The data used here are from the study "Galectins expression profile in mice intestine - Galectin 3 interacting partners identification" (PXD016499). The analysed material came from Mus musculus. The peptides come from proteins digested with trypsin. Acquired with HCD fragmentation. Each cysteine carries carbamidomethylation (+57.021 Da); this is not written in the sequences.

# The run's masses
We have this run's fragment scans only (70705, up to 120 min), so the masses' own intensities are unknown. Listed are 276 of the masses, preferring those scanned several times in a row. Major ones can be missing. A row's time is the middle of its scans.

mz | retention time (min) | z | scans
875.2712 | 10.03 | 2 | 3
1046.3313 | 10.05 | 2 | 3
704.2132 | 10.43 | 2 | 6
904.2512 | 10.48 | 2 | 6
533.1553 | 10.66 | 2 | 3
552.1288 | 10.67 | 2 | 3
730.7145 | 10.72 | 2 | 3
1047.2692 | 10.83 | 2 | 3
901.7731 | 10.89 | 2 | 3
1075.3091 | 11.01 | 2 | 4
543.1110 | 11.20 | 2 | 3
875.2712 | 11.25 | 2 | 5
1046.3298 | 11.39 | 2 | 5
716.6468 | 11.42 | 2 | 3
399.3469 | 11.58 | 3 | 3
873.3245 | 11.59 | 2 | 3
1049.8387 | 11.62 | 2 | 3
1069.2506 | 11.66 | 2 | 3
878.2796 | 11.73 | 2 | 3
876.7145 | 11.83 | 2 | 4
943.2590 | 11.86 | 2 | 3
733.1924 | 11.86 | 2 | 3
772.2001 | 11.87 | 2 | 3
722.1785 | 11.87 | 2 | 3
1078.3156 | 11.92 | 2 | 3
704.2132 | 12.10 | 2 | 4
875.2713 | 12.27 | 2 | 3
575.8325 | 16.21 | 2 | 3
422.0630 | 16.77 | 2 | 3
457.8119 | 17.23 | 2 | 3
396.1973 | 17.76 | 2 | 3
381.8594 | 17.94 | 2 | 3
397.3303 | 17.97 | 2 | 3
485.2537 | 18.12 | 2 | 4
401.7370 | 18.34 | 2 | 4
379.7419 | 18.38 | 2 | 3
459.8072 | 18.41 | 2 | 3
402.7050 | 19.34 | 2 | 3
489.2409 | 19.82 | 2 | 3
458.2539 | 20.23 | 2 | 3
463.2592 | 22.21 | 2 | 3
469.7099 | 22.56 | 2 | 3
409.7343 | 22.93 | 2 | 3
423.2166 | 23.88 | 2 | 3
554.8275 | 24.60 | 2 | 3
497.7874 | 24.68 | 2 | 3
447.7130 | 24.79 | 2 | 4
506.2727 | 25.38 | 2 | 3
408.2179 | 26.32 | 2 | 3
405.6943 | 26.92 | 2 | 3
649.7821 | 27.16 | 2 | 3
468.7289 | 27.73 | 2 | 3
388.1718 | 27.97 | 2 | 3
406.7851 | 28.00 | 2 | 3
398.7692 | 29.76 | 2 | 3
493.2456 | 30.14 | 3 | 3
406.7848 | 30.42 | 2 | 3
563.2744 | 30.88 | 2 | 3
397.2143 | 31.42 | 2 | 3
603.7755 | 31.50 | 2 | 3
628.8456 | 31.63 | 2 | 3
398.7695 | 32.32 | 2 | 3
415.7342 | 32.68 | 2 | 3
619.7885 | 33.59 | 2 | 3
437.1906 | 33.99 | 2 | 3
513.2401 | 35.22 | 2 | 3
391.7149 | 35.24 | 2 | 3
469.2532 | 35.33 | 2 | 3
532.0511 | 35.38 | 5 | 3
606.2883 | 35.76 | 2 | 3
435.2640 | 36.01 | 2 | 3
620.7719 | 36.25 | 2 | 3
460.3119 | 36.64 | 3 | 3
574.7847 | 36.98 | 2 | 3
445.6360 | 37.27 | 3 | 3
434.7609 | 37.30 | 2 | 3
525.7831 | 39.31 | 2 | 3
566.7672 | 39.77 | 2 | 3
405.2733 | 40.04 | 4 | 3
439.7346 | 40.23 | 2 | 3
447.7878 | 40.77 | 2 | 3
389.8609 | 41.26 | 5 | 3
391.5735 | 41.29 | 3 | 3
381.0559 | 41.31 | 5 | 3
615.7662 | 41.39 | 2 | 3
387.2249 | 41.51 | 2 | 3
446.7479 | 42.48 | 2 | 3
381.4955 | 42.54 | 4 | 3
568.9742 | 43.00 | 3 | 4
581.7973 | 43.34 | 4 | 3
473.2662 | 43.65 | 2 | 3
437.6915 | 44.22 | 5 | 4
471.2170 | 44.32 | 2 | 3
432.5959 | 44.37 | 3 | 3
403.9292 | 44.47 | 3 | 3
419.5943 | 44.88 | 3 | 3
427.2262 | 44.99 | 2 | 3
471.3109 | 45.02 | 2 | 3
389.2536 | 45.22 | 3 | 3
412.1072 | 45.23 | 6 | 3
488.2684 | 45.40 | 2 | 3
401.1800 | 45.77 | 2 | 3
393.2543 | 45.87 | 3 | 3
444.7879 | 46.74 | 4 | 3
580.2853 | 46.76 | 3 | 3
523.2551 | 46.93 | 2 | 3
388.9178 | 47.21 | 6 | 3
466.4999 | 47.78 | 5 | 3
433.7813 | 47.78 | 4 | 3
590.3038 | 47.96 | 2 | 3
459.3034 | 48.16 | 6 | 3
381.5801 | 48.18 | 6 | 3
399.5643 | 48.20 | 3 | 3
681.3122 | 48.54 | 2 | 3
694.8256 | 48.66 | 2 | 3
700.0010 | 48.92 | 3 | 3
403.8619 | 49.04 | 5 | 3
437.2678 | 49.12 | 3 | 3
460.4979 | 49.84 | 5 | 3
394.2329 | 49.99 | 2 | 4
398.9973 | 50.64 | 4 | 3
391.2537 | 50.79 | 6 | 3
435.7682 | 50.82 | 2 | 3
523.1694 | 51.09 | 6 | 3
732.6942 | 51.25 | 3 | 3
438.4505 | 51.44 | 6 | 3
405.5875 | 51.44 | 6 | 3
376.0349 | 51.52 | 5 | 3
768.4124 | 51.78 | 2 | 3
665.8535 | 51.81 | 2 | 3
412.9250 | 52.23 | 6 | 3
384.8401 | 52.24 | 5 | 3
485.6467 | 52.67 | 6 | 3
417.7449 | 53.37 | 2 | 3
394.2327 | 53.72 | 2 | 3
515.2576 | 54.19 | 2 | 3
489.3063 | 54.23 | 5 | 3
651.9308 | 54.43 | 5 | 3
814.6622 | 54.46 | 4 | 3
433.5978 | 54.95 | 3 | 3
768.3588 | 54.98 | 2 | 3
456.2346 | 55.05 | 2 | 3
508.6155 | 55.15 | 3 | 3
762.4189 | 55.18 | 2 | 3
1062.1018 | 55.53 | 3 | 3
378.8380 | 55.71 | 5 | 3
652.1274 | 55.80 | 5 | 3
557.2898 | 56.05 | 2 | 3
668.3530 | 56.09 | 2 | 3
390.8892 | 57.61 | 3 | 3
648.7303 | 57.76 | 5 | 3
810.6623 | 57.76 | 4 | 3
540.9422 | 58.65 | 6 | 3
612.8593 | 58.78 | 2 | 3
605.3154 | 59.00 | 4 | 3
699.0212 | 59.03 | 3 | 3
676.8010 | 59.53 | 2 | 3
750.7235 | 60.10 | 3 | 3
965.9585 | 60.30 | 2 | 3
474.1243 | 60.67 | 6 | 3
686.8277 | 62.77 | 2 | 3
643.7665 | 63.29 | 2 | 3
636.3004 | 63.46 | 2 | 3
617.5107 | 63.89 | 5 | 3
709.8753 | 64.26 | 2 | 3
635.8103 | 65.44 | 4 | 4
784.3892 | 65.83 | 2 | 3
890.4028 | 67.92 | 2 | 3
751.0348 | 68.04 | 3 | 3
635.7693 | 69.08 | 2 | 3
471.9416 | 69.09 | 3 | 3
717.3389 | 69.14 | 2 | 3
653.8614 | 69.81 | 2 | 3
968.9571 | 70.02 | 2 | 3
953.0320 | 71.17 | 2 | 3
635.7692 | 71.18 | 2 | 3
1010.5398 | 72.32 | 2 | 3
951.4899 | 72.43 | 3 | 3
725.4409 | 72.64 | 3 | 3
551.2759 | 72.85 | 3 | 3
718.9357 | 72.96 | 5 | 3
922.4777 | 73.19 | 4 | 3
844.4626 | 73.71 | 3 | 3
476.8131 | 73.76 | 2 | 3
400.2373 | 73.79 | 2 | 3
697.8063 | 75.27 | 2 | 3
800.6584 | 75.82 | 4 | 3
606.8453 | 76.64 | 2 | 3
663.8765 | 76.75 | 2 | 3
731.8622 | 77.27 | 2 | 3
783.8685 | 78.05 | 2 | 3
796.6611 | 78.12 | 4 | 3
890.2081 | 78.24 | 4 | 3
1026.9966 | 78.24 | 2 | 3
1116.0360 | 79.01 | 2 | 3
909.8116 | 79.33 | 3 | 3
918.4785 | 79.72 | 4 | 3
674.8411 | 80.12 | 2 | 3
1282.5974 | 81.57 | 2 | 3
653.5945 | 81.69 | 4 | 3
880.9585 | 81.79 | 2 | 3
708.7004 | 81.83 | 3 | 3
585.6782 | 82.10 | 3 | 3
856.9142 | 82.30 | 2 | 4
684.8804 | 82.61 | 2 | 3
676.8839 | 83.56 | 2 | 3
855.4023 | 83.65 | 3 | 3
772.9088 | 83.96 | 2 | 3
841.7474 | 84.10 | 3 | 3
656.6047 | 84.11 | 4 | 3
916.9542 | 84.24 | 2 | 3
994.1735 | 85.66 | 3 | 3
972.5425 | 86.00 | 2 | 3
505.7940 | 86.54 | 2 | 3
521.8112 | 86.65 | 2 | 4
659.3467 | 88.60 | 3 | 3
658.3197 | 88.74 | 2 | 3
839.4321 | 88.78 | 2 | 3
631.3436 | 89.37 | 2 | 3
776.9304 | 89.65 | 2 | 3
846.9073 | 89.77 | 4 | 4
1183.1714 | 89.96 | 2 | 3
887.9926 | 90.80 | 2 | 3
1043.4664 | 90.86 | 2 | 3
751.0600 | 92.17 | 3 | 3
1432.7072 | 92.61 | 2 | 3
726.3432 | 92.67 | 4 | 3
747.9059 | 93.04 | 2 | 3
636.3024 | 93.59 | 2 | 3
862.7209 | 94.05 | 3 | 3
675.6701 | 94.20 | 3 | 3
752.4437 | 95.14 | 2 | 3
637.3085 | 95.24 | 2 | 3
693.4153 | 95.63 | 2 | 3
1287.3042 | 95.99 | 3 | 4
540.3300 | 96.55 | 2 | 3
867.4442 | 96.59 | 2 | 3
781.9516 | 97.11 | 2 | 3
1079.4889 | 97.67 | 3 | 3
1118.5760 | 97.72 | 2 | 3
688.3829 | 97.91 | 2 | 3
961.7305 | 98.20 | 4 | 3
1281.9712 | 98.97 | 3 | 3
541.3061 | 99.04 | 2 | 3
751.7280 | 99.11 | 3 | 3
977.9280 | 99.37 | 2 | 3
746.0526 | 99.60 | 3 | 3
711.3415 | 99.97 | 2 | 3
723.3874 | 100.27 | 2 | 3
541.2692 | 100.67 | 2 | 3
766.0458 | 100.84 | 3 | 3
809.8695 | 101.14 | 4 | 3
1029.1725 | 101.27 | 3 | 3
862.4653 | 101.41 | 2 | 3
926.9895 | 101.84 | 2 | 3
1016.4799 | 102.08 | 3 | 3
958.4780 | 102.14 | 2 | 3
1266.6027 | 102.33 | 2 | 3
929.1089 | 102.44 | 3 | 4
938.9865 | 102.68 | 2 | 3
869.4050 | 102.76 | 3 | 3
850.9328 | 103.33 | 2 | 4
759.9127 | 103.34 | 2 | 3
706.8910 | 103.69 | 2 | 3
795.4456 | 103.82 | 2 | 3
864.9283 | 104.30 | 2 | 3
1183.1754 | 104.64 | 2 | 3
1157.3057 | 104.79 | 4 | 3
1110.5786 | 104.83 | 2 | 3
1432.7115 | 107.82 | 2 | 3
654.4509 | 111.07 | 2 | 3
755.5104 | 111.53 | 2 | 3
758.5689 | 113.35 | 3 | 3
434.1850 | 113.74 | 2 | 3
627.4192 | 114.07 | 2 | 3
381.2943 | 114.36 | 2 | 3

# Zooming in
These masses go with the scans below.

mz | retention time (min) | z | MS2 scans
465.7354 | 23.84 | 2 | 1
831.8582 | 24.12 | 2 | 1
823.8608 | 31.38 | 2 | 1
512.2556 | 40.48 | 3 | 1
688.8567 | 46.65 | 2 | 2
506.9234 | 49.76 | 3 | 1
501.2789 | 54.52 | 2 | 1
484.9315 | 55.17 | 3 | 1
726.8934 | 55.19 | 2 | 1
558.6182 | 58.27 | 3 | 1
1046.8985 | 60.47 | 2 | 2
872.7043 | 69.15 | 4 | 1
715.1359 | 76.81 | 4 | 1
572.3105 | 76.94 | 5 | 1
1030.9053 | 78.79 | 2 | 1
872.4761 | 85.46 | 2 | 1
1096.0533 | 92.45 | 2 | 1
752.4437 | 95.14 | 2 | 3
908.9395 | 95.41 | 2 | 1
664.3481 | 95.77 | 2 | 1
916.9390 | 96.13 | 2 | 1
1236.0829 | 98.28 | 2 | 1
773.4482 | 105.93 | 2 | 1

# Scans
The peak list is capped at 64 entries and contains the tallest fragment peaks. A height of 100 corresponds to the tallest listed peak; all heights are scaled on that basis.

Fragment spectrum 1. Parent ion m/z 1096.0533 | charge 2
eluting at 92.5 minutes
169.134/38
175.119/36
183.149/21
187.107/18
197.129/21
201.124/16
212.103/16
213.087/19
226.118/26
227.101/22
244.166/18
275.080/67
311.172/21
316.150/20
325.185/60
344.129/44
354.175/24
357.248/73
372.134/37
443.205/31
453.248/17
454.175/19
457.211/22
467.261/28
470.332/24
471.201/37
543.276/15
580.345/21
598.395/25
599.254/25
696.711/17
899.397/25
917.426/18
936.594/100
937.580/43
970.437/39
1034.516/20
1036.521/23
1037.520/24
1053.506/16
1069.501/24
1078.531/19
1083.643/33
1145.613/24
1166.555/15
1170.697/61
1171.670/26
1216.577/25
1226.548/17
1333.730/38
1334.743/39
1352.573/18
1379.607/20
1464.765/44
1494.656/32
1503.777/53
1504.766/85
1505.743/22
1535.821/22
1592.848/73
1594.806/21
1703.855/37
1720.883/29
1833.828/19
Marked peaks:
m/z 357.248: y_3 +PLK
m/z 470.332: y_4 +L
m/z 598.395: y_5 +Q
m/z 936.594: y_8 +PQI
m/z 1083.643: y_9 +F
m/z 1170.697: y_10 +S
m/z 1333.730: y_11 +Y
m/z 1464.765: y_12 +M
m/z 1535.821: y_13 +A
m/z 1592.848: y_14 +G
m/z 1720.883: y_15 +Q
m/z 275.080: b_2 +CN
m/z 372.134: b_3 +P
m/z 471.201: b_4 +V
m/z 599.254: b_5 +Q
m/z 1352.573: b_12
m/z 1703.855: y_15-NH3
m/z 454.175: b_4-NH3
m/z 443.205: a_4
m/z 311.172: NPV internal
m/z 325.185: PVQ internal
m/z 467.261: PQIQ internal
m/z 580.345: PQIQL internal
m/z 1334.743: y_11 13C
Call: CNPVQGAMYSFPQIQLPLK 0.99

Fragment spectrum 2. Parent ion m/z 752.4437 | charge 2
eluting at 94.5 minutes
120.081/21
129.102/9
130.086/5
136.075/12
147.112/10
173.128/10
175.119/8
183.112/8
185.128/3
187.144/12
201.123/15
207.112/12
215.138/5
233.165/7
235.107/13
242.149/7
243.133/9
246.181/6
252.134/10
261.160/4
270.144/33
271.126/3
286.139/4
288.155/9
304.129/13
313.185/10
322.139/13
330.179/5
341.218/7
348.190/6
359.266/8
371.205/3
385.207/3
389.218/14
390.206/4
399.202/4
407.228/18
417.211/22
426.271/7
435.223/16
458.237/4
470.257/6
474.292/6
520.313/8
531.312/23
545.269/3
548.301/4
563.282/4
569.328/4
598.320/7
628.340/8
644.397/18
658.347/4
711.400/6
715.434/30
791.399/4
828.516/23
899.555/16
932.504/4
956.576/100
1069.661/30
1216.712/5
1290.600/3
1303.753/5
Marked peaks:
m/z 147.112: y_1 +K
m/z 246.181: y_2 +V
m/z 359.266: y_3 +L
m/z 474.292: y_4 +D
m/z 531.312: y_5 +G
m/z 644.397: y_6 +I
m/z 715.434: y_7 +A
m/z 828.516: y_8 +I
m/z 899.555: y_9 +A
m/z 956.576: y_10 +G
m/z 1069.661: y_11 +I
m/z 1303.753: y_13 +SF
m/z 201.123: b_2 +LS
m/z 288.155: b_3 +S
m/z 435.223: b_4 +F
m/z 129.102: y_1-H2O
m/z 130.086: y_1-NH3
m/z 183.112: b_2-H2O
m/z 270.144: b_3-H2O
m/z 417.211: b_4-H2O
m/z 173.128: a_2
m/z 407.228: a_4
m/z 185.128: AI internal
m/z 207.112: SF-CO internal
m/z 233.165: FI-CO internal
m/z 235.107: SF internal
m/z 242.149: IGA internal
m/z 261.160: FI internal
m/z 286.139: IGD internal
m/z 304.129: SSF-H2O internal
m/z 313.185: GAIA internal
m/z 322.139: SSF internal
m/z 330.179: SFI-H2O internal
m/z 348.190: SFI internal
m/z 385.207: GDLV internal
m/z 389.218: FIGA internal
m/z 120.081: F immonium
Call: LSSFIGAIAIGDLVK 0.99

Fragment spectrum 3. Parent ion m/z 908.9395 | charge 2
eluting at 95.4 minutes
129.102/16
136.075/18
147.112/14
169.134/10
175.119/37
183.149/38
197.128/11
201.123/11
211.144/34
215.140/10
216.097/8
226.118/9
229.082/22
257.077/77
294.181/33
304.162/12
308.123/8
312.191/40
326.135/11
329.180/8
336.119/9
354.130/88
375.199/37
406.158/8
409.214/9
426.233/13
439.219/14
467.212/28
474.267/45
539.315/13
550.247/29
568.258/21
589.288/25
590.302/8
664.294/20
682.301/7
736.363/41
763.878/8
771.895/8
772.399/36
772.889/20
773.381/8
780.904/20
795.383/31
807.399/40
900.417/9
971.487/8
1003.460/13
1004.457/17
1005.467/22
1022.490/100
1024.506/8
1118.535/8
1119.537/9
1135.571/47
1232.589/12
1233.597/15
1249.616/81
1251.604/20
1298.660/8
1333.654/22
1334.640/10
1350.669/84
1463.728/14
Marked peaks:
m/z 175.119: y_1 +R
m/z 304.162: y_2 +E
m/z 375.199: y_3 +A
m/z 474.267: y_4 +V
m/z 589.288: y_5 +D
m/z 736.363: y_6 +F
m/z 807.399: y_7 +A
m/z 1022.490: y_9 +NT
m/z 1135.571: y_10 +L
m/z 1249.616: y_11 +N
m/z 1350.669: y_12 +T
m/z 780.904: y_14²⁺ +PL
m/z 257.077: b_2 +[Delta:H(2)C(2)]-DD
m/z 354.130: b_3 +P
m/z 467.212: b_4 +L
m/z 568.258: b_5 +T
m/z 682.301: b_6 +N
m/z 795.383: b_7 +L
m/z 1005.467: y_9-NH3
m/z 1232.589: y_11-NH3
m/z 771.895: y_14-H2O²⁺
m/z 336.119: b_3-H2O
m/z 550.247: b_5-H2O
m/z 664.294: b_6-H2O
m/z 229.082: a_2
m/z 326.135: a_3
m/z 439.219: a_4
m/z 183.149: PL-CO internal
m/z 197.128: LT-H2O internal
m/z 211.144: PL internal
m/z 215.140: LT internal
m/z 216.097: TN internal
m/z 294.181: PLT-H2O internal
m/z 312.191: PLT internal
m/z 329.180: LTN internal
m/z 426.233: PLTN internal
m/z 539.315: PLTNL internal
m/z 1233.597: y_11-NH3 13C
Call: [Delta:H(2)C(2)]-DDPLTNLNTAFDVAER 0.85

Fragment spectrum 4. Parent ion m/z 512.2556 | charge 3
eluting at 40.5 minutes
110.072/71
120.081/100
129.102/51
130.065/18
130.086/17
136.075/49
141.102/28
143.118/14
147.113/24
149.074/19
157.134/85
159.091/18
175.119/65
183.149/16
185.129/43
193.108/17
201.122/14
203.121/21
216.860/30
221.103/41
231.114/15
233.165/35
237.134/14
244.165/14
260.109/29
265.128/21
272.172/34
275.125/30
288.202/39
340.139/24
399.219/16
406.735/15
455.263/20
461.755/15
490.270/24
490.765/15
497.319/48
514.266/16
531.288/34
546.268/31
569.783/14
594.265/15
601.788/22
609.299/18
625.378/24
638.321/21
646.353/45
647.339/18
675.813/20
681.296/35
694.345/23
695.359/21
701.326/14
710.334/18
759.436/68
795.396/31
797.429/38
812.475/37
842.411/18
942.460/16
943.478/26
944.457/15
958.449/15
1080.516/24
Marked peaks:
m/z 175.119: y_1 +R
m/z 272.172: y_2 +P
m/z 497.319: y_4 +PK
m/z 625.378: y_5 +Q
m/z 797.429: y_7 +GD
m/z 399.219: y_7²⁺
m/z 944.457: y_8 +M[Oxidation]
m/z 546.268: y_9²⁺ +F
m/z 675.813: y_11²⁺ +MQ
m/z 185.129: b_2 +AL
m/z 514.266: y_9-CH4SO²⁺
m/z 601.788: y_10-NH3²⁺
m/z 157.134: a_2
m/z 120.081: F immonium
Call: ALMQFM[Oxidation]GDQPKPR 0.98

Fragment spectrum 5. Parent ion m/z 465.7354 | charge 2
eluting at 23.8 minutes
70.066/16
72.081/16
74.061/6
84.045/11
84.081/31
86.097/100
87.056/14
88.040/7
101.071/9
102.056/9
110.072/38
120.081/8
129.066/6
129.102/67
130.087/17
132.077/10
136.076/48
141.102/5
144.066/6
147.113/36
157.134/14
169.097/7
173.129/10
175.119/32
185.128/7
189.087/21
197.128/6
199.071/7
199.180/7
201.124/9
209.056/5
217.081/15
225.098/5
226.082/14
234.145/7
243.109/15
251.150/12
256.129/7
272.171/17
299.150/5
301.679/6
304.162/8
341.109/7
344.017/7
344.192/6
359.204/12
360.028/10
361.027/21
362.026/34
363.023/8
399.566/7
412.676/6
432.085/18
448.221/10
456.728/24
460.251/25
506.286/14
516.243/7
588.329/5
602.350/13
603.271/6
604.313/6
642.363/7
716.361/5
Marked peaks:
m/z 175.119: y_1 +R
m/z 272.171: y_2 +P
m/z 359.204: y_3 +S
m/z 460.251: y_4 +T
m/z 243.109: b_2 +QN
m/z 225.098: b_2-H2O
m/z 226.082: b_2-NH3
m/z 341.109: b_3-NH3
m/z 101.071: a_1
m/z 456.728: prec-H2O²⁺
m/z 70.066: P immonium
m/z 74.061: T immonium
m/z 84.045: Q-NH3 immonium
m/z 86.097: L/I immonium
m/z 87.056: N immonium
m/z 88.040: D immonium
Call: QNDLTSPR 0.99

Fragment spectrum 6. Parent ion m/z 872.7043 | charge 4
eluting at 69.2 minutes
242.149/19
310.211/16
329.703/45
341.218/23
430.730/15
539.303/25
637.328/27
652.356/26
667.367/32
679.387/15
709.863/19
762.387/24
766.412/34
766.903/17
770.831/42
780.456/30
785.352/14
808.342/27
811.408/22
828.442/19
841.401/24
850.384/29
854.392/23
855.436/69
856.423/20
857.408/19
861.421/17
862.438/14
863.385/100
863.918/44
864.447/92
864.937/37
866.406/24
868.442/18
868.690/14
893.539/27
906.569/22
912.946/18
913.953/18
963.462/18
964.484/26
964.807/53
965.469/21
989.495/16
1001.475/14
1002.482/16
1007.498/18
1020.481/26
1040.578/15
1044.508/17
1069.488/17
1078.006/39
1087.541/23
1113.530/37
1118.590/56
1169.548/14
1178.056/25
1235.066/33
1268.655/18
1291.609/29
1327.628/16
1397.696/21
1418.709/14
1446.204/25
Marked peaks:
m/z 329.703: y_5²⁺
m/z 430.730: y_7²⁺ +SD
m/z 637.328: y_11²⁺
m/z 762.387: y_13²⁺ +HL
m/z 855.436: y_14²⁺ +W
m/z 912.946: y_15²⁺ +D
m/z 963.462: y_16²⁺ +T
m/z 1020.481: y_17²⁺ +N
m/z 1078.006: y_18²⁺ +D
m/z 1113.530: y_19²⁺ +A
m/z 1178.056: y_20²⁺ +E
m/z 1235.066: y_21²⁺ +N
m/z 1291.609: y_22²⁺ +L
m/z 861.421: y_22³⁺
m/z 1397.696: y_24²⁺ +LV
m/z 1446.204: y_25²⁺ +P
m/z 964.484: y_25³⁺
m/z 1087.541: y_28³⁺ +LQK
m/z 341.218: b_3 +VQL
m/z 906.569: b_8
m/z 1069.488: y_18-NH3²⁺
m/z 1169.548: y_20-NH3²⁺
m/z 868.442: prec-NH3⁴⁺
m/z 310.211: PLV internal
m/z 868.690: prec-NH3⁴⁺ 13C
Call: VQLQKPLVLNEADNTDWHLLQGDSDVRVER 0.99

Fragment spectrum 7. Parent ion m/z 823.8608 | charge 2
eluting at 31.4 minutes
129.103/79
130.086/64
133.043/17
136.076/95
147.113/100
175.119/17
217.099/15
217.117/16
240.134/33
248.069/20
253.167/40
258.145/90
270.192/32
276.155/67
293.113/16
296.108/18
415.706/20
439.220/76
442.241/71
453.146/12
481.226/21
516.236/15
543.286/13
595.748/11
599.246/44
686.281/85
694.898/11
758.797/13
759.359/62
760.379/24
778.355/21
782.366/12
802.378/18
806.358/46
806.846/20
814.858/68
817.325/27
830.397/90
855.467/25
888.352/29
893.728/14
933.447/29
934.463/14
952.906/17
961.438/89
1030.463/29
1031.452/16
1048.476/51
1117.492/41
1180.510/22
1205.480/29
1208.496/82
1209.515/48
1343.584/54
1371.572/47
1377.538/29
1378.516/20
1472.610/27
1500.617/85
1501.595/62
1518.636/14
Marked peaks:
m/z 147.113: y_1 +K
m/z 276.155: y_2 +E
m/z 439.220: y_3 +Y
m/z 599.246: y_4 +C
m/z 686.281: y_5 +S
m/z 817.325: y_6 +M
m/z 888.352: y_7 +A
m/z 1205.480: y_10 +TSE
m/z 1377.538: y_12 +GD
m/z 270.192: b_2 +LR
m/z 442.241: b_4 +GD
m/z 543.286: b_5 +T
m/z 759.359: b_7 +SE
m/z 830.397: b_8 +A
m/z 415.706: b_8²⁺
m/z 961.438: b_9 +M
m/z 481.226: b_9²⁺
m/z 1048.476: b_10 +S
m/z 1208.496: b_11 +C
m/z 1371.572: b_12 +Y
m/z 1500.617: b_13 +E
m/z 129.103: y_1-H2O
m/z 130.086: y_1-NH3
m/z 258.145: y_2-H2O
m/z 758.797: y_13-NH3²⁺
m/z 253.167: b_2-NH3
m/z 1030.463: b_10-H2O
m/z 1031.452: b_10-NH3
m/z 516.236: b_10-NH3²⁺
m/z 595.748: b_11-H2O²⁺
m/z 933.447: a_9
m/z 1180.510: a_11
m/z 1472.610: a_13
m/z 814.858: prec-H2O²⁺
m/z 248.069: SC internal
m/z 293.113: YE internal
m/z 453.146: CYE internal
m/z 133.043: C(cam) immonium
m/z 136.076: Y immonium
Call: LRGDTSEAMSCYEK 0.99

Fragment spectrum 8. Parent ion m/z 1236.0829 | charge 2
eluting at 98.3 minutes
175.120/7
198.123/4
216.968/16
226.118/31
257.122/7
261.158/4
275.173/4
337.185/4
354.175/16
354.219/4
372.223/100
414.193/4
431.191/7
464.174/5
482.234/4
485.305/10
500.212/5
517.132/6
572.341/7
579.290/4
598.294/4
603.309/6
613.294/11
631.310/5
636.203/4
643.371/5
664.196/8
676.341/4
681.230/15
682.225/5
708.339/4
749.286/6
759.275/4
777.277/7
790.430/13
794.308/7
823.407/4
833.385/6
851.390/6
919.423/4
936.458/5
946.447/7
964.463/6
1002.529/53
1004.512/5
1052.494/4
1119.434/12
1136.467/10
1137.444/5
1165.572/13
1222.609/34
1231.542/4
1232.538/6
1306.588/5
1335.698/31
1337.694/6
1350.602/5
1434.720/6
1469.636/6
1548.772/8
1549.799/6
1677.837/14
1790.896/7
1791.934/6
Marked peaks:
m/z 275.173: y_2 +QK
m/z 372.223: y_3 +P
m/z 485.305: y_4 +I
m/z 572.341: y_5 +S
m/z 643.371: y_6 +A
m/z 790.430: y_7 +F
m/z 1002.529: y_9 +PD
m/z 1165.572: y_10 +Y
m/z 1222.609: y_11 +G
m/z 1335.698: y_12 +L
m/z 1677.837: y_15 +ENV
m/z 681.230: b_6
m/z 794.308: b_7 +I
m/z 1136.467: b_10 +ENV
m/z 1306.588: b_12 +LG
m/z 1469.636: b_13 +Y
m/z 517.132: b_5-NH3
m/z 664.196: b_6-NH3
m/z 777.277: b_7-NH3
m/z 1119.434: b_10-NH3
m/z 1231.542: b_11-H2O
m/z 1232.538: b_11-NH3
m/z 198.123: PQ-CO internal
m/z 226.118: PQ internal
m/z 261.158: FI internal
m/z 431.191: PDFA internal
m/z 464.174: DSNF internal
m/z 631.310: PDFASI internal
Call: GCDSNFIENVLGYPDFASIPQK 0.99

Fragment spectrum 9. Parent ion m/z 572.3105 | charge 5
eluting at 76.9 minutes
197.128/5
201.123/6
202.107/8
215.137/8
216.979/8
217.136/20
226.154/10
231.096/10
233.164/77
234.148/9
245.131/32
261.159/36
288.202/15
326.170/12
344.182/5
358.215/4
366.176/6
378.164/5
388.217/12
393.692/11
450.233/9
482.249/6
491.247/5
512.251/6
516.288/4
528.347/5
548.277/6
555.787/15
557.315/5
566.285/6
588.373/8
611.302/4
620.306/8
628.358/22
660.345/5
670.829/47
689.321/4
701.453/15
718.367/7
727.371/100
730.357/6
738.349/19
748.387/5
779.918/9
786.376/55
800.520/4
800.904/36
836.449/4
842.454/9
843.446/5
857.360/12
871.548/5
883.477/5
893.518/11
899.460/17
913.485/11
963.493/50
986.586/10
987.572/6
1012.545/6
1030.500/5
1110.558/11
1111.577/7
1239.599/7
Marked peaks:
m/z 288.202: y_2 +LR
m/z 779.918: y_13²⁺
m/z 836.449: y_14²⁺ +I
m/z 660.345: y_17³⁺ +SGY
m/z 366.176: b_3 +DHL
m/z 566.285: b_5 +LS
m/z 548.277: b_5-H2O
m/z 748.387: b_7-H2O
Call: DHLLSISLSGYINYLDKNNPSKPLR 0.90
Likely also present: IMLPWDPSGK (2+), giving b_2 245.131, b_3 358.215, y_4 388.217, y_6 689.321, y_7 786.376, y_8 899.460, y_9 1030.500

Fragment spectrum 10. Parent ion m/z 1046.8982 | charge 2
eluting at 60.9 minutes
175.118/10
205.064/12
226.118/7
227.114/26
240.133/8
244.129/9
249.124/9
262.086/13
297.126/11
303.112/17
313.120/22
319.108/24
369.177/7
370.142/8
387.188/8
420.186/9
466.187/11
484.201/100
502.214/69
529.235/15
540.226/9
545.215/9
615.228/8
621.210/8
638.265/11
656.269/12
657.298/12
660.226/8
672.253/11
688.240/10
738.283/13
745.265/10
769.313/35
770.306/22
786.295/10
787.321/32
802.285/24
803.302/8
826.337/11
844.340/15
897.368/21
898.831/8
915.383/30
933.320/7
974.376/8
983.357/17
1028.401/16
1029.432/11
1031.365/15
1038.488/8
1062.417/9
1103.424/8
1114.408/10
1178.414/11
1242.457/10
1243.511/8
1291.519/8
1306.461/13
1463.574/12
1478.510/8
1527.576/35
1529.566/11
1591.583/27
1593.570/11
Marked peaks:
m/z 313.120: y_2 +M[Oxidation]F
m/z 370.142: y_3 +G
m/z 688.240: y_7
m/z 745.265: y_8 +G
m/z 802.285: y_9 +G
m/z 933.320: y_10 +M
m/z 1178.414: y_13 +MGG
m/z 1306.461: y_15 +GA
m/z 1591.583: y_18 +PGM
m/z 387.188: b_3 +EEK
m/z 502.214: b_4 +D
m/z 787.321: b_7 +PGM
m/z 844.340: b_8 +G
m/z 915.383: b_9 +A
m/z 1291.519: b_13
m/z 249.124: y_2-CH4SO
m/z 420.186: y_5-CH4SO
m/z 738.283: y_9-CH4SO
m/z 1114.408: y_13-CH4SO
m/z 1527.576: y_18-CH4SO
m/z 369.177: b_3-H2O
m/z 484.201: b_4-H2O
m/z 769.313: b_7-H2O
m/z 770.306: b_7-NH3
m/z 826.337: b_8-H2O
m/z 897.368: b_9-H2O
m/z 1028.401: b_10-H2O
m/z 205.064: GM[Oxidation] internal
m/z 244.129: KD internal
m/z 262.086: GGM[Oxidation] internal
m/z 303.112: GGMG internal
m/z 319.108: GGGM[Oxidation] internal
Call: EEKDPGMGAMGGMGGGM[Oxidation]GGGM[Oxidation]F 0.90; or EEKDPGMGAM[Oxidation]GGMGGGMGGGM[Oxidation]F 0.05
The doubt is over which residue is modified.

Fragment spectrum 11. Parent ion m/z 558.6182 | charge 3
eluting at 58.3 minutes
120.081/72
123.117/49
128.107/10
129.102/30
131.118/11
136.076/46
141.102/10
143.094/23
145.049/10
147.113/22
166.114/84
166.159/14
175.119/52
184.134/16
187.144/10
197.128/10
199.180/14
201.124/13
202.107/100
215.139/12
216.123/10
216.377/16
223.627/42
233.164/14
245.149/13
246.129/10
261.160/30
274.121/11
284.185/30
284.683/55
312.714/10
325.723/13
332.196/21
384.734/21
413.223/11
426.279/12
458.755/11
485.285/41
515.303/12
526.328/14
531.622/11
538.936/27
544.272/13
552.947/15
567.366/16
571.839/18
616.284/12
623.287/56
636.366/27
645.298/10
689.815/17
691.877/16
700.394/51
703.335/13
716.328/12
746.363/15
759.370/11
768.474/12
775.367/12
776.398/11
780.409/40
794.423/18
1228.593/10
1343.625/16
Marked peaks:
m/z 175.119: y_1 +R
m/z 166.114: y_2²⁺ +R
m/z 223.627: y_3²⁺ +D
m/z 616.284: y_10²⁺
m/z 689.815: y_11²⁺ +F
m/z 746.363: y_12²⁺ +L
m/z 794.423: b_6
m/z 1228.593: b_10
m/z 1343.625: b_11 +D
m/z 645.298: y_5-NH3
m/z 716.328: y_6-NH3
m/z 552.947: prec-NH3³⁺
m/z 120.081: F immonium
m/z 136.076: Y immonium
Call: [Delta:H(2)C(2)]-RLFYSTFATDDRR 0.75

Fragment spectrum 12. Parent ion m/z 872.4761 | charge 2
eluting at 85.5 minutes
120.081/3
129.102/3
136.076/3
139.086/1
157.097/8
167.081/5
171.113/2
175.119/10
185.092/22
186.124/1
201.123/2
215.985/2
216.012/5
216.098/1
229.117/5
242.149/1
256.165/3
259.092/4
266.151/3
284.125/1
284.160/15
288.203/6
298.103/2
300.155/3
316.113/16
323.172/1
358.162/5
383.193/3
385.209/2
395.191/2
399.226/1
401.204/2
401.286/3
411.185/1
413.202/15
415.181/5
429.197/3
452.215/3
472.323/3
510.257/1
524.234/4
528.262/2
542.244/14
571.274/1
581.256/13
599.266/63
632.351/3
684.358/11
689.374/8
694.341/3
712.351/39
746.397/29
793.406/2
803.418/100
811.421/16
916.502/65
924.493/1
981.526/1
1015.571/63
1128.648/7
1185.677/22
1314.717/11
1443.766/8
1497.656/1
Marked peaks: -
Call: no peptide assigned

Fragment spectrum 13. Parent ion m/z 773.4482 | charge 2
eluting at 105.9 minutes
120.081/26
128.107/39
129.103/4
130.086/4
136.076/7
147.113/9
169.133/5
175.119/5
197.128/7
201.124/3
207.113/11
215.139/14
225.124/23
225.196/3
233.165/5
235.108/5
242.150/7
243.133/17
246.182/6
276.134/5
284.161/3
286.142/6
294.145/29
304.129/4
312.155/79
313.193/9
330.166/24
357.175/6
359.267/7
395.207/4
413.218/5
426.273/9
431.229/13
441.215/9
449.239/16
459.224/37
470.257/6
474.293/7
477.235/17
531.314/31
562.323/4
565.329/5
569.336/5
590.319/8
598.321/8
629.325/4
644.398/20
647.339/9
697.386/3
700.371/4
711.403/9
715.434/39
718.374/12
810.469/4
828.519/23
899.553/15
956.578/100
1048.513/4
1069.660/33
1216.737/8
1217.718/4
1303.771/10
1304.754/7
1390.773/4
Against scan 2, this peptide measures about 42.01 Da heavier. Shared peaks include that scan's y_5, y_6, y_7, y_8, y_9, y_10, y_11 and y_13. Moved by the same mass: that scan's b_2 to 243.133, b_3 to 330.166, b_4 to 477.235.
Marked peaks:
m/z 147.113: y_1 +K
m/z 246.182: y_2 +V
m/z 359.267: y_3 +L
m/z 474.293: y_4 +D
m/z 531.314: y_5 +G
m/z 644.398: y_6 +I
m/z 715.434: y_7 +A
m/z 828.519: y_8 +I
m/z 899.553: y_9 +A
m/z 956.578: y_10 +G
m/z 1069.660: y_11 +I
m/z 1216.737: y_12 +F
m/z 1303.771: y_13 +S
m/z 243.133: b_2 +[Acetyl]-LS
m/z 330.166: b_3 +S
m/z 477.235: b_4 +F
m/z 590.319: b_5 +I
m/z 647.339: b_6 +G
m/z 718.374: b_7 +A
m/z 129.103: y_1-H2O
m/z 130.086: y_1-NH3
m/z 225.124: b_2-H2O
m/z 312.155: b_3-H2O
m/z 459.224: b_4-H2O
m/z 629.325: b_6-H2O
m/z 700.371: b_7-H2O
m/z 128.107: a_1
m/z 215.139: a_2
m/z 449.239: a_4
m/z 562.323: a_5
m/z 207.113: SF-CO internal
m/z 235.108: SF internal
m/z 242.150: IGA internal
m/z 286.142: IGD internal
m/z 357.175: AIGD internal
m/z 120.081: F immonium
Call: [Acetyl]-LSSFIGAIAIGDLVK 0.90

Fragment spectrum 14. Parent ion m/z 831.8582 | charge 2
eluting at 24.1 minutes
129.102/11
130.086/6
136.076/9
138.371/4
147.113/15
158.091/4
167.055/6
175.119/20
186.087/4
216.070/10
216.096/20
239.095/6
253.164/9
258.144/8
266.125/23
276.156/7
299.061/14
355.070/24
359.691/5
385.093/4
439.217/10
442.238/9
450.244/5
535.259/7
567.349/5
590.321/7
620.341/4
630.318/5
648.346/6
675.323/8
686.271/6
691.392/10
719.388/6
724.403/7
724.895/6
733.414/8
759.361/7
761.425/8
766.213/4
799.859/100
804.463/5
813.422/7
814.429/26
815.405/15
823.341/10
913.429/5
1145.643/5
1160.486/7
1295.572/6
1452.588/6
Relative to scan 7, the neutral mass is about 15.99 Da heavier. The peaks in common include that scan's b_4, b_7, y_1, y_2, y_3 and y_5.
Marked peaks:
m/z 147.113: y_1 +K
m/z 276.156: y_2 +E
m/z 439.217: y_3 +Y
m/z 686.271: y_5 +SC
m/z 442.238: b_4
m/z 630.318: b_6 +TS
m/z 759.361: b_7 +E
m/z 129.102: y_1-H2O
m/z 130.086: y_1-NH3
m/z 258.144: y_2-H2O
m/z 253.164: b_2-NH3
m/z 913.429: b_9-CH4SO
m/z 799.859: prec-CH4SO²⁺
m/z 823.341: prec-NH3²⁺
m/z 136.076: Y immonium
Call: LRGDTSEAM[Oxidation]SCYEK 0.99

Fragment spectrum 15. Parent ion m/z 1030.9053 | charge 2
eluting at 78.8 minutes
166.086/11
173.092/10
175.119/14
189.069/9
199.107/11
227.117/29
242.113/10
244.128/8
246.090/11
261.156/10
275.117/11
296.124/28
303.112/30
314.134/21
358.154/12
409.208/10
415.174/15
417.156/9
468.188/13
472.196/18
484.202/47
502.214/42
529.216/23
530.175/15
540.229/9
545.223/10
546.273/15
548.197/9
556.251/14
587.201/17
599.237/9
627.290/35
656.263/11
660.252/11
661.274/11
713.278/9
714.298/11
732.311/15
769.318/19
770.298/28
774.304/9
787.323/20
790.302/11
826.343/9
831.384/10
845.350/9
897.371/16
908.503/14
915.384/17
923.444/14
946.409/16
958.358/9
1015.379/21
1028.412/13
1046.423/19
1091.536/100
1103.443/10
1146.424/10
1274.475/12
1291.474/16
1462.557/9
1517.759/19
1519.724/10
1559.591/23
Compared with scan 10, the neutral mass is about 31.99 Da lighter. Recurring here: that scan's b_4, b_7 and b_9. Moved by the same mass: that scan's y_7 to 656.263, y_8 to 713.278, y_9 to 770.298, y_13 to 1146.424, y_15 to 1274.475.
Marked peaks:
m/z 166.086: y_1 +F
m/z 468.188: y_5
m/z 599.237: y_6 +M
m/z 656.263: y_7 +G
m/z 713.278: y_8 +G
m/z 770.298: y_9 +G
m/z 958.358: y_11 +GM
m/z 1015.379: y_12 +G
m/z 1146.424: y_13 +M
m/z 1274.475: y_15 +GA
m/z 1559.591: y_18 +PGM
m/z 502.214: b_4
m/z 787.323: b_7 +PGM
m/z 915.384: b_9 +GA
m/z 1046.423: b_10 +M
m/z 1103.443: b_11 +G
m/z 1462.557: b_16
m/z 484.202: b_4-H2O
m/z 769.318: b_7-H2O
m/z 826.343: b_8-H2O
m/z 897.371: b_9-H2O
m/z 1028.412: b_10-H2O
m/z 246.090: GMG internal
m/z 303.112: GGMG internal
m/z 545.223: PGMGAM internal
Call: EEKDPGMGAMGGMGGGMGGGMF 0.99

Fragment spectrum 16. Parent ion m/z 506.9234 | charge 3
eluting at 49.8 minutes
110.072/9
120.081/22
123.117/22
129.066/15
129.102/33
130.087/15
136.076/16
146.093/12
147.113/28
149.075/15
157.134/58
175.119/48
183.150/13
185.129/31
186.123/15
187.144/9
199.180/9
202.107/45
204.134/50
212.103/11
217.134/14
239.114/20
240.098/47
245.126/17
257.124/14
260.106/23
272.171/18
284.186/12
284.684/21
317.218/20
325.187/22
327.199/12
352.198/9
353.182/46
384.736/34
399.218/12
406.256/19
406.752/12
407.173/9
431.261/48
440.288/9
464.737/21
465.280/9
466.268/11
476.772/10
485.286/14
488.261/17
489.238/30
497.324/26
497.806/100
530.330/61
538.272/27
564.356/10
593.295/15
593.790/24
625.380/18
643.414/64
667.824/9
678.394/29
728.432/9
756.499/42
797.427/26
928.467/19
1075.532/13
Compared with scan 4, the neutral mass is about 16.00 Da lighter. The peaks in common include scan 4's b_2, y_1, y_2, y_4, y_5, y_7 and y_7²⁺. Shifted by that mass, divided by the ion's charge: scan 4's y_8 to 928.467, y_9²⁺ to 538.272, y_11²⁺ to 667.824.
Marked peaks:
m/z 175.119: y_1 +R
m/z 272.171: y_2 +P
m/z 497.324: y_4 +PK
m/z 625.380: y_5 +Q
m/z 797.427: y_7 +GD
m/z 399.218: y_7²⁺
m/z 928.467: y_8 +M
m/z 464.737: y_8²⁺
m/z 1075.532: y_9 +F
m/z 538.272: y_9²⁺
m/z 667.824: y_11²⁺ +MQ
m/z 185.129: b_2 +AL
m/z 593.295: y_10-H2O²⁺
m/z 593.790: y_10-NH3²⁺
m/z 157.134: a_2
m/z 407.173: MQF internal
m/z 120.081: F immonium
Call: ALMQFMGDQPKPR 0.99
Likely also present: QQILVNIGK (2+), giving y_1 147.113, y_2 204.134, b_2 257.124, y_3 317.218, y_4 431.261, y_5 530.330, y_6 643.414, y_7 756.499

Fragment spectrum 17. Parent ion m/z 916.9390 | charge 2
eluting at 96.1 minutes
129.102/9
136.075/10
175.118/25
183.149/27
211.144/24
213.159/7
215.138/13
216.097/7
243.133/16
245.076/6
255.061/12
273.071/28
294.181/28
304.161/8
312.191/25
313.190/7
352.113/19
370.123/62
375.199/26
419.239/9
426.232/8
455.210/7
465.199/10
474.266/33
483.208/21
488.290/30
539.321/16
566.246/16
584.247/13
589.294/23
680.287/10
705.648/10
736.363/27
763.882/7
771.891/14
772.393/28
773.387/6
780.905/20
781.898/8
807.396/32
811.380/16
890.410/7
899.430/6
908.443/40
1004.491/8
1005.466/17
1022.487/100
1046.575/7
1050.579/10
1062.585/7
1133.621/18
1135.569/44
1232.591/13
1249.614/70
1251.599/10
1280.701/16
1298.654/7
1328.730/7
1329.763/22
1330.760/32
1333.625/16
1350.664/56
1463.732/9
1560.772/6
Relative to scan 3, the neutral mass is about 16.00 Da heavier. Recurring here: that scan's y_5, y_6, y_7, y_9, y_10, y_11, y_12 and y_14²⁺. Moved by the same mass: scan 3's b_2 to 273.071, b_3 to 370.123, b_4 to 483.208, b_7 to 811.380.
Marked peaks:
m/z 175.118: y_1 +R
m/z 304.161: y_2 +E
m/z 375.199: y_3 +A
m/z 474.266: y_4 +V
m/z 589.294: y_5 +D
m/z 736.363: y_6 +F
m/z 807.396: y_7 +A
m/z 908.443: y_8 +T
m/z 1022.487: y_9 +N
m/z 1135.569: y_10 +L
m/z 1249.614: y_11 +N
m/z 1350.664: y_12 +T
m/z 1463.732: y_13 +L
m/z 780.905: y_14²⁺ +P
m/z 273.071: b_2 +[Acetyl]-DD
m/z 370.123: b_3 +P
m/z 483.208: b_4 +L
m/z 811.380: b_7 +TNL
m/z 1005.466: y_9-NH3
m/z 1232.591: y_11-NH3
m/z 1333.625: y_12-NH3
m/z 771.891: y_14-H2O²⁺
m/z 772.393: y_14-NH3²⁺
m/z 255.061: b_2-H2O
m/z 352.113: b_3-H2O
m/z 465.199: b_4-H2O
m/z 566.246: b_5-H2O
m/z 680.287: b_6-H2O
m/z 245.076: a_2
m/z 455.210: a_4
m/z 183.149: PL-CO internal
m/z 211.144: PL internal
m/z 215.138: LT internal
m/z 216.097: TN internal
m/z 294.181: PLT-H2O internal
m/z 312.191: PLT internal
m/z 426.232: PLTN internal
m/z 539.321: PLTNL internal
Call: [Acetyl]-DDPLTNLNTAFDVAER 0.85

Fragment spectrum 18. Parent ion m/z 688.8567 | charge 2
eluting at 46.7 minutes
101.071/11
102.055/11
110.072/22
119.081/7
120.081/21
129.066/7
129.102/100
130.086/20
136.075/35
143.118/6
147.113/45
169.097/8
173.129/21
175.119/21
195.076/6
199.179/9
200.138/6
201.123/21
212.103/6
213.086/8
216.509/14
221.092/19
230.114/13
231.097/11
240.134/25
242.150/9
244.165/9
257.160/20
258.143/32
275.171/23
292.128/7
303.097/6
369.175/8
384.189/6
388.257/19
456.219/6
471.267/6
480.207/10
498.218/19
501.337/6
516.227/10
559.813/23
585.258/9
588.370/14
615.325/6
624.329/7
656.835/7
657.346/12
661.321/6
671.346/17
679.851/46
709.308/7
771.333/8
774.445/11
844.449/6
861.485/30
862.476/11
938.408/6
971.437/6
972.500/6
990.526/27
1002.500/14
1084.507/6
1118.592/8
Marked peaks:
m/z 147.113: y_1 +K
m/z 275.171: y_2 +Q
m/z 388.257: y_3 +L
m/z 501.337: y_4 +L
m/z 588.370: y_5 +S
m/z 774.445: y_6 +W
m/z 861.485: y_7 +S
m/z 990.526: y_8 +E
m/z 559.813: y_9²⁺ +K
m/z 624.329: y_10²⁺ +E
m/z 516.227: b_4
m/z 129.102: y_1-H2O
m/z 130.086: y_1-NH3
m/z 257.160: y_2-H2O
m/z 258.143: y_2-NH3
m/z 844.449: y_7-NH3
m/z 972.500: y_8-H2O
m/z 615.325: y_10-H2O²⁺
m/z 369.175: b_3-H2O
m/z 498.218: b_4-H2O
m/z 585.258: b_5-H2O
m/z 771.333: b_6-H2O
m/z 971.437: b_8-H2O
m/z 102.055: a_1
m/z 231.097: a_2
m/z 679.851: prec-H2O²⁺
m/z 173.129: SL-CO internal
m/z 201.123: SL internal
m/z 242.150: LQ internal
m/z 101.071: Q immonium
Call: EEKESWSLLQK 0.99

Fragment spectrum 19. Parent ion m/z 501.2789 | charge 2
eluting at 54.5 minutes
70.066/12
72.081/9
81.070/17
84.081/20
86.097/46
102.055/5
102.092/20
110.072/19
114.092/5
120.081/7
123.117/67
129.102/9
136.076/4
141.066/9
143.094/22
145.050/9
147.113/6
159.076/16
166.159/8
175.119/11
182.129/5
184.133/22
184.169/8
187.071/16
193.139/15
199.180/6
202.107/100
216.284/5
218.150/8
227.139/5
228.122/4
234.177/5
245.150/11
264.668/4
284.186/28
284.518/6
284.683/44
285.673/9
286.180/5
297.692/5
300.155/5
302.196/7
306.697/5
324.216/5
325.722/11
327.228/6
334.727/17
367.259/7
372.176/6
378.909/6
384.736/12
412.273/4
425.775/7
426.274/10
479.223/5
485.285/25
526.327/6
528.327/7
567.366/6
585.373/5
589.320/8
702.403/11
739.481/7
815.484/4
Marked peaks:
m/z 147.113: y_1 +K
m/z 218.150: y_2 +A
m/z 589.320: y_5 +EEI
m/z 702.403: y_6 +L
m/z 815.484: y_7 +I
m/z 187.071: b_2 +GE
m/z 300.155: b_3 +I
m/z 129.102: y_1-H2O
m/z 159.076: a_2
m/z 84.081: K-NH3 immonium
m/z 86.097: L/I immonium
m/z 102.055: E immonium
Call: GEILEEIAK 0.90

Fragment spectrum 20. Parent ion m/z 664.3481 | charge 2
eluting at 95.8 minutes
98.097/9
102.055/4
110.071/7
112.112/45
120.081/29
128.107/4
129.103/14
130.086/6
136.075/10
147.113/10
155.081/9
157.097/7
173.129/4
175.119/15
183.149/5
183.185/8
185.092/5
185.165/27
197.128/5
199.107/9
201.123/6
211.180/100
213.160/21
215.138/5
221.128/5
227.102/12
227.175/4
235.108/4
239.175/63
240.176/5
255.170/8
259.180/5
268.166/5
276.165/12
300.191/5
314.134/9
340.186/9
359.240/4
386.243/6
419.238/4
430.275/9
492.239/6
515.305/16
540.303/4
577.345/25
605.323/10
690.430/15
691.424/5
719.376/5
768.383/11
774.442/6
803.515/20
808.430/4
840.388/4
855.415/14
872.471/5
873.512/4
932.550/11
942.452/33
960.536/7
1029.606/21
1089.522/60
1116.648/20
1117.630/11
Marked peaks:
m/z 175.119: y_1 +R
m/z 276.165: y_2 +T
m/z 492.239: y_4 +SE
m/z 605.323: y_5 +L
m/z 768.383: y_6 +Y
m/z 855.415: y_7 +S
m/z 942.452: y_8 +S
m/z 1089.522: y_9 +F
m/z 239.175: b_2 +[Delta:H(2)C(2)]-VL
m/z 386.243: b_3 +F
m/z 98.097: a_1
m/z 211.180: a_2
m/z 173.129: LS-CO internal
m/z 201.123: LS internal
m/z 235.108: FS internal
m/z 102.055: E immonium
m/z 120.081: F immonium
m/z 136.075: Y immonium
Call: [Delta:H(2)C(2)]-VLFSSYLSETR 0.70

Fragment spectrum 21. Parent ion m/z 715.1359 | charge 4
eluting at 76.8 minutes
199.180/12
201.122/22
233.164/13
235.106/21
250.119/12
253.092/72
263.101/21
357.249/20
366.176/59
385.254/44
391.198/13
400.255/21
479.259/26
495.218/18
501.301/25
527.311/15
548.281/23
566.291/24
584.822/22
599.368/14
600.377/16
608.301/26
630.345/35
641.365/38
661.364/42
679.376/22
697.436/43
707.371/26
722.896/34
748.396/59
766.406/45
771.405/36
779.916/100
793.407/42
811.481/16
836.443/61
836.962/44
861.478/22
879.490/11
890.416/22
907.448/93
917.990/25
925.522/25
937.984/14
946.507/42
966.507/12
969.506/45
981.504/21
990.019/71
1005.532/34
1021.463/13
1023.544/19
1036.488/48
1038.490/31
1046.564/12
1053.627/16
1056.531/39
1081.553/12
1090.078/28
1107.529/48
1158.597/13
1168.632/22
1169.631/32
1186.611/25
Same neutral mass as scan 9, in a different charge state and at about the same time. Recurring here: that scan's b_3, b_5 and y_13²⁺.
Marked peaks:
m/z 385.254: y_3 +PLR
m/z 600.377: y_5 +SK
m/z 697.436: y_6 +P
m/z 811.481: y_7 +N
m/z 925.522: y_8 +N
m/z 1053.627: y_9 +K
m/z 527.311: y_9²⁺
m/z 1168.632: y_10 +D
m/z 584.822: y_10²⁺
m/z 641.365: y_11²⁺ +L
m/z 722.896: y_12²⁺ +Y
m/z 779.916: y_13²⁺ +N
m/z 917.990: y_15²⁺ +YI
m/z 946.507: y_16²⁺ +G
m/z 990.019: y_17²⁺ +S
m/z 1046.564: y_18²⁺ +L
m/z 1090.078: y_19²⁺ +S
m/z 253.092: b_2 +DH
m/z 366.176: b_3 +L
m/z 479.259: b_4 +L
m/z 566.291: b_5 +S
m/z 679.376: b_6 +I
m/z 766.406: b_7 +S
m/z 879.490: b_8 +L
m/z 1023.544: b_10 +SG
m/z 1186.611: b_11 +Y
m/z 707.371: b_13²⁺ +IN
m/z 771.405: y_13-NH3²⁺
m/z 937.984: y_16-NH3²⁺
m/z 981.504: y_17-NH3²⁺
m/z 1081.553: y_19-NH3²⁺
m/z 548.281: b_5-H2O
m/z 661.364: b_6-H2O
m/z 748.396: b_7-H2O
m/z 861.478: b_8-H2O
m/z 1005.532: b_10-H2O
m/z 836.443: b_15-H2O²⁺
m/z 201.122: LS internal
m/z 391.198: YIN internal
m/z 1169.631: y_10 13C
Call: DHLLSISLSGYINYLDKNNPSKPLR 0.99

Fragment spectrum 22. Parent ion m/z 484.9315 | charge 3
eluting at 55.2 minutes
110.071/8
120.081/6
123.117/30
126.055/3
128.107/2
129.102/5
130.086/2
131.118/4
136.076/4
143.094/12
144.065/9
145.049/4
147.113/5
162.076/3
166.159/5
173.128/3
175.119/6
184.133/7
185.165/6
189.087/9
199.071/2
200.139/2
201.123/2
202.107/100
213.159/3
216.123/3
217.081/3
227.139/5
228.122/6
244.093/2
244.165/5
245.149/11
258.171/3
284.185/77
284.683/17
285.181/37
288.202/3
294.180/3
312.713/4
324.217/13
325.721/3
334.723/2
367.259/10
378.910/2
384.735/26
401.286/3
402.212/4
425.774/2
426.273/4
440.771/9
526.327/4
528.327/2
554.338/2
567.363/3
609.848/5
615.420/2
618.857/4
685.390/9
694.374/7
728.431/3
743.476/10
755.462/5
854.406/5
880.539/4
Marked peaks:
m/z 175.119: y_1 +R
m/z 288.202: y_2 +L
m/z 401.286: y_3 +L
m/z 615.420: y_5 +TL
m/z 743.476: y_7 +GA
m/z 880.539: y_8 +H
m/z 440.771: y_8²⁺
m/z 554.338: y_10²⁺ +NI
m/z 618.857: y_11²⁺ +E
m/z 217.081: b_2 +DT
m/z 334.723: y_6-H2O²⁺
m/z 609.848: y_11-H2O²⁺
m/z 199.071: b_2-H2O
m/z 189.087: a_2
m/z 110.071: H immonium
Call: DTENIHGATLLLR 0.90

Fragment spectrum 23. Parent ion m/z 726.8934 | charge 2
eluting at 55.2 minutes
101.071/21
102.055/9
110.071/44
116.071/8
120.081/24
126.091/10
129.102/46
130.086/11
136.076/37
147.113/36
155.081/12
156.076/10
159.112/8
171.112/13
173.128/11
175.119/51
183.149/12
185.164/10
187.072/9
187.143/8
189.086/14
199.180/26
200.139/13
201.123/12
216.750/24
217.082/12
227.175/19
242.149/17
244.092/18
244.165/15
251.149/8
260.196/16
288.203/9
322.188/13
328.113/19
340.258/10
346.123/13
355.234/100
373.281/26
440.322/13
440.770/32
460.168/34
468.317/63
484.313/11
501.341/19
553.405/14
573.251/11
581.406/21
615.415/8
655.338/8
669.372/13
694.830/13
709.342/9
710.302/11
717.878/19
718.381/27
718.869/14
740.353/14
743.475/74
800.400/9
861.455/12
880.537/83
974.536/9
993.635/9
The same neutral mass as scan 22, in a different charge state and at about the same time. Shared peaks include scan 22's b_2, y_1, y_2, y_5, y_7, y_8 and y_8²⁺.
Marked peaks:
m/z 175.119: y_1 +R
m/z 288.203: y_2 +L
m/z 615.415: y_5 +TLL
m/z 743.475: y_7 +GA
m/z 880.537: y_8 +H
m/z 440.770: y_8²⁺
m/z 669.372: y_12²⁺
m/z 217.082: b_2 +DT
m/z 346.123: b_3 +E
m/z 460.168: b_4 +N
m/z 573.251: b_5 +I
m/z 710.302: b_6 +H
m/z 328.113: b_3-H2O
m/z 189.086: a_2
m/z 718.381: prec-NH3²⁺
m/z 340.258: LLL internal
m/z 102.055: E immonium
m/z 110.071: H immonium
Call: DTENIHGATLLLR 0.99

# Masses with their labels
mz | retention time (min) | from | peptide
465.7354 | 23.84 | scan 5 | QNDLTSPR
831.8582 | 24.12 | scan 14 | LRGDTSEAM[Oxidation]SCYEK
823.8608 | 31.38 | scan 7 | LRGDTSEAMSCYEK
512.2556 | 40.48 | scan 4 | ALMQFM[Oxidation]GDQPKPR
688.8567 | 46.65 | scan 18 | EEKESWSLLQK
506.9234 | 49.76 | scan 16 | ALMQFMGDQPKPR
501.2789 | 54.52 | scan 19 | GEILEEIAK
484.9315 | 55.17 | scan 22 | DTENIHGATLLLR
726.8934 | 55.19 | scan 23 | DTENIHGATLLLR
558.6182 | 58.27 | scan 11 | [Delta:H(2)C(2)]-RLFYSTFATDDRR (uncertain)
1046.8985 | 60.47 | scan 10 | EEKDPGMGAMGGMGGGM[Oxidation]GGGM[Oxidation]F (site uncertain)
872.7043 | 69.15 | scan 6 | VQLQKPLVLNEADNTDWHLLQGDSDVRVER
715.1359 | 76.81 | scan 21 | DHLLSISLSGYINYLDKNNPSKPLR
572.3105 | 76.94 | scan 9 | DHLLSISLSGYINYLDKNNPSKPLR
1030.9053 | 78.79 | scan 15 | EEKDPGMGAMGGMGGGMGGGMF
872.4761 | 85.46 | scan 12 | no label
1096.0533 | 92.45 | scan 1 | CNPVQGAMYSFPQIQLPLK
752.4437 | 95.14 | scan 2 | LSSFIGAIAIGDLVK
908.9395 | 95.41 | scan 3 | [Delta:H(2)C(2)]-DDPLTNLNTAFDVAER
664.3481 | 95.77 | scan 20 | [Delta:H(2)C(2)]-VLFSSYLSETR (uncertain)
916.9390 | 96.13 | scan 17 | [Acetyl]-DDPLTNLNTAFDVAER
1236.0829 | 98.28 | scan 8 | GCDSNFIENVLGYPDFASIPQK
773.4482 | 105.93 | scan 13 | [Acetyl]-LSSFIGAIAIGDLVK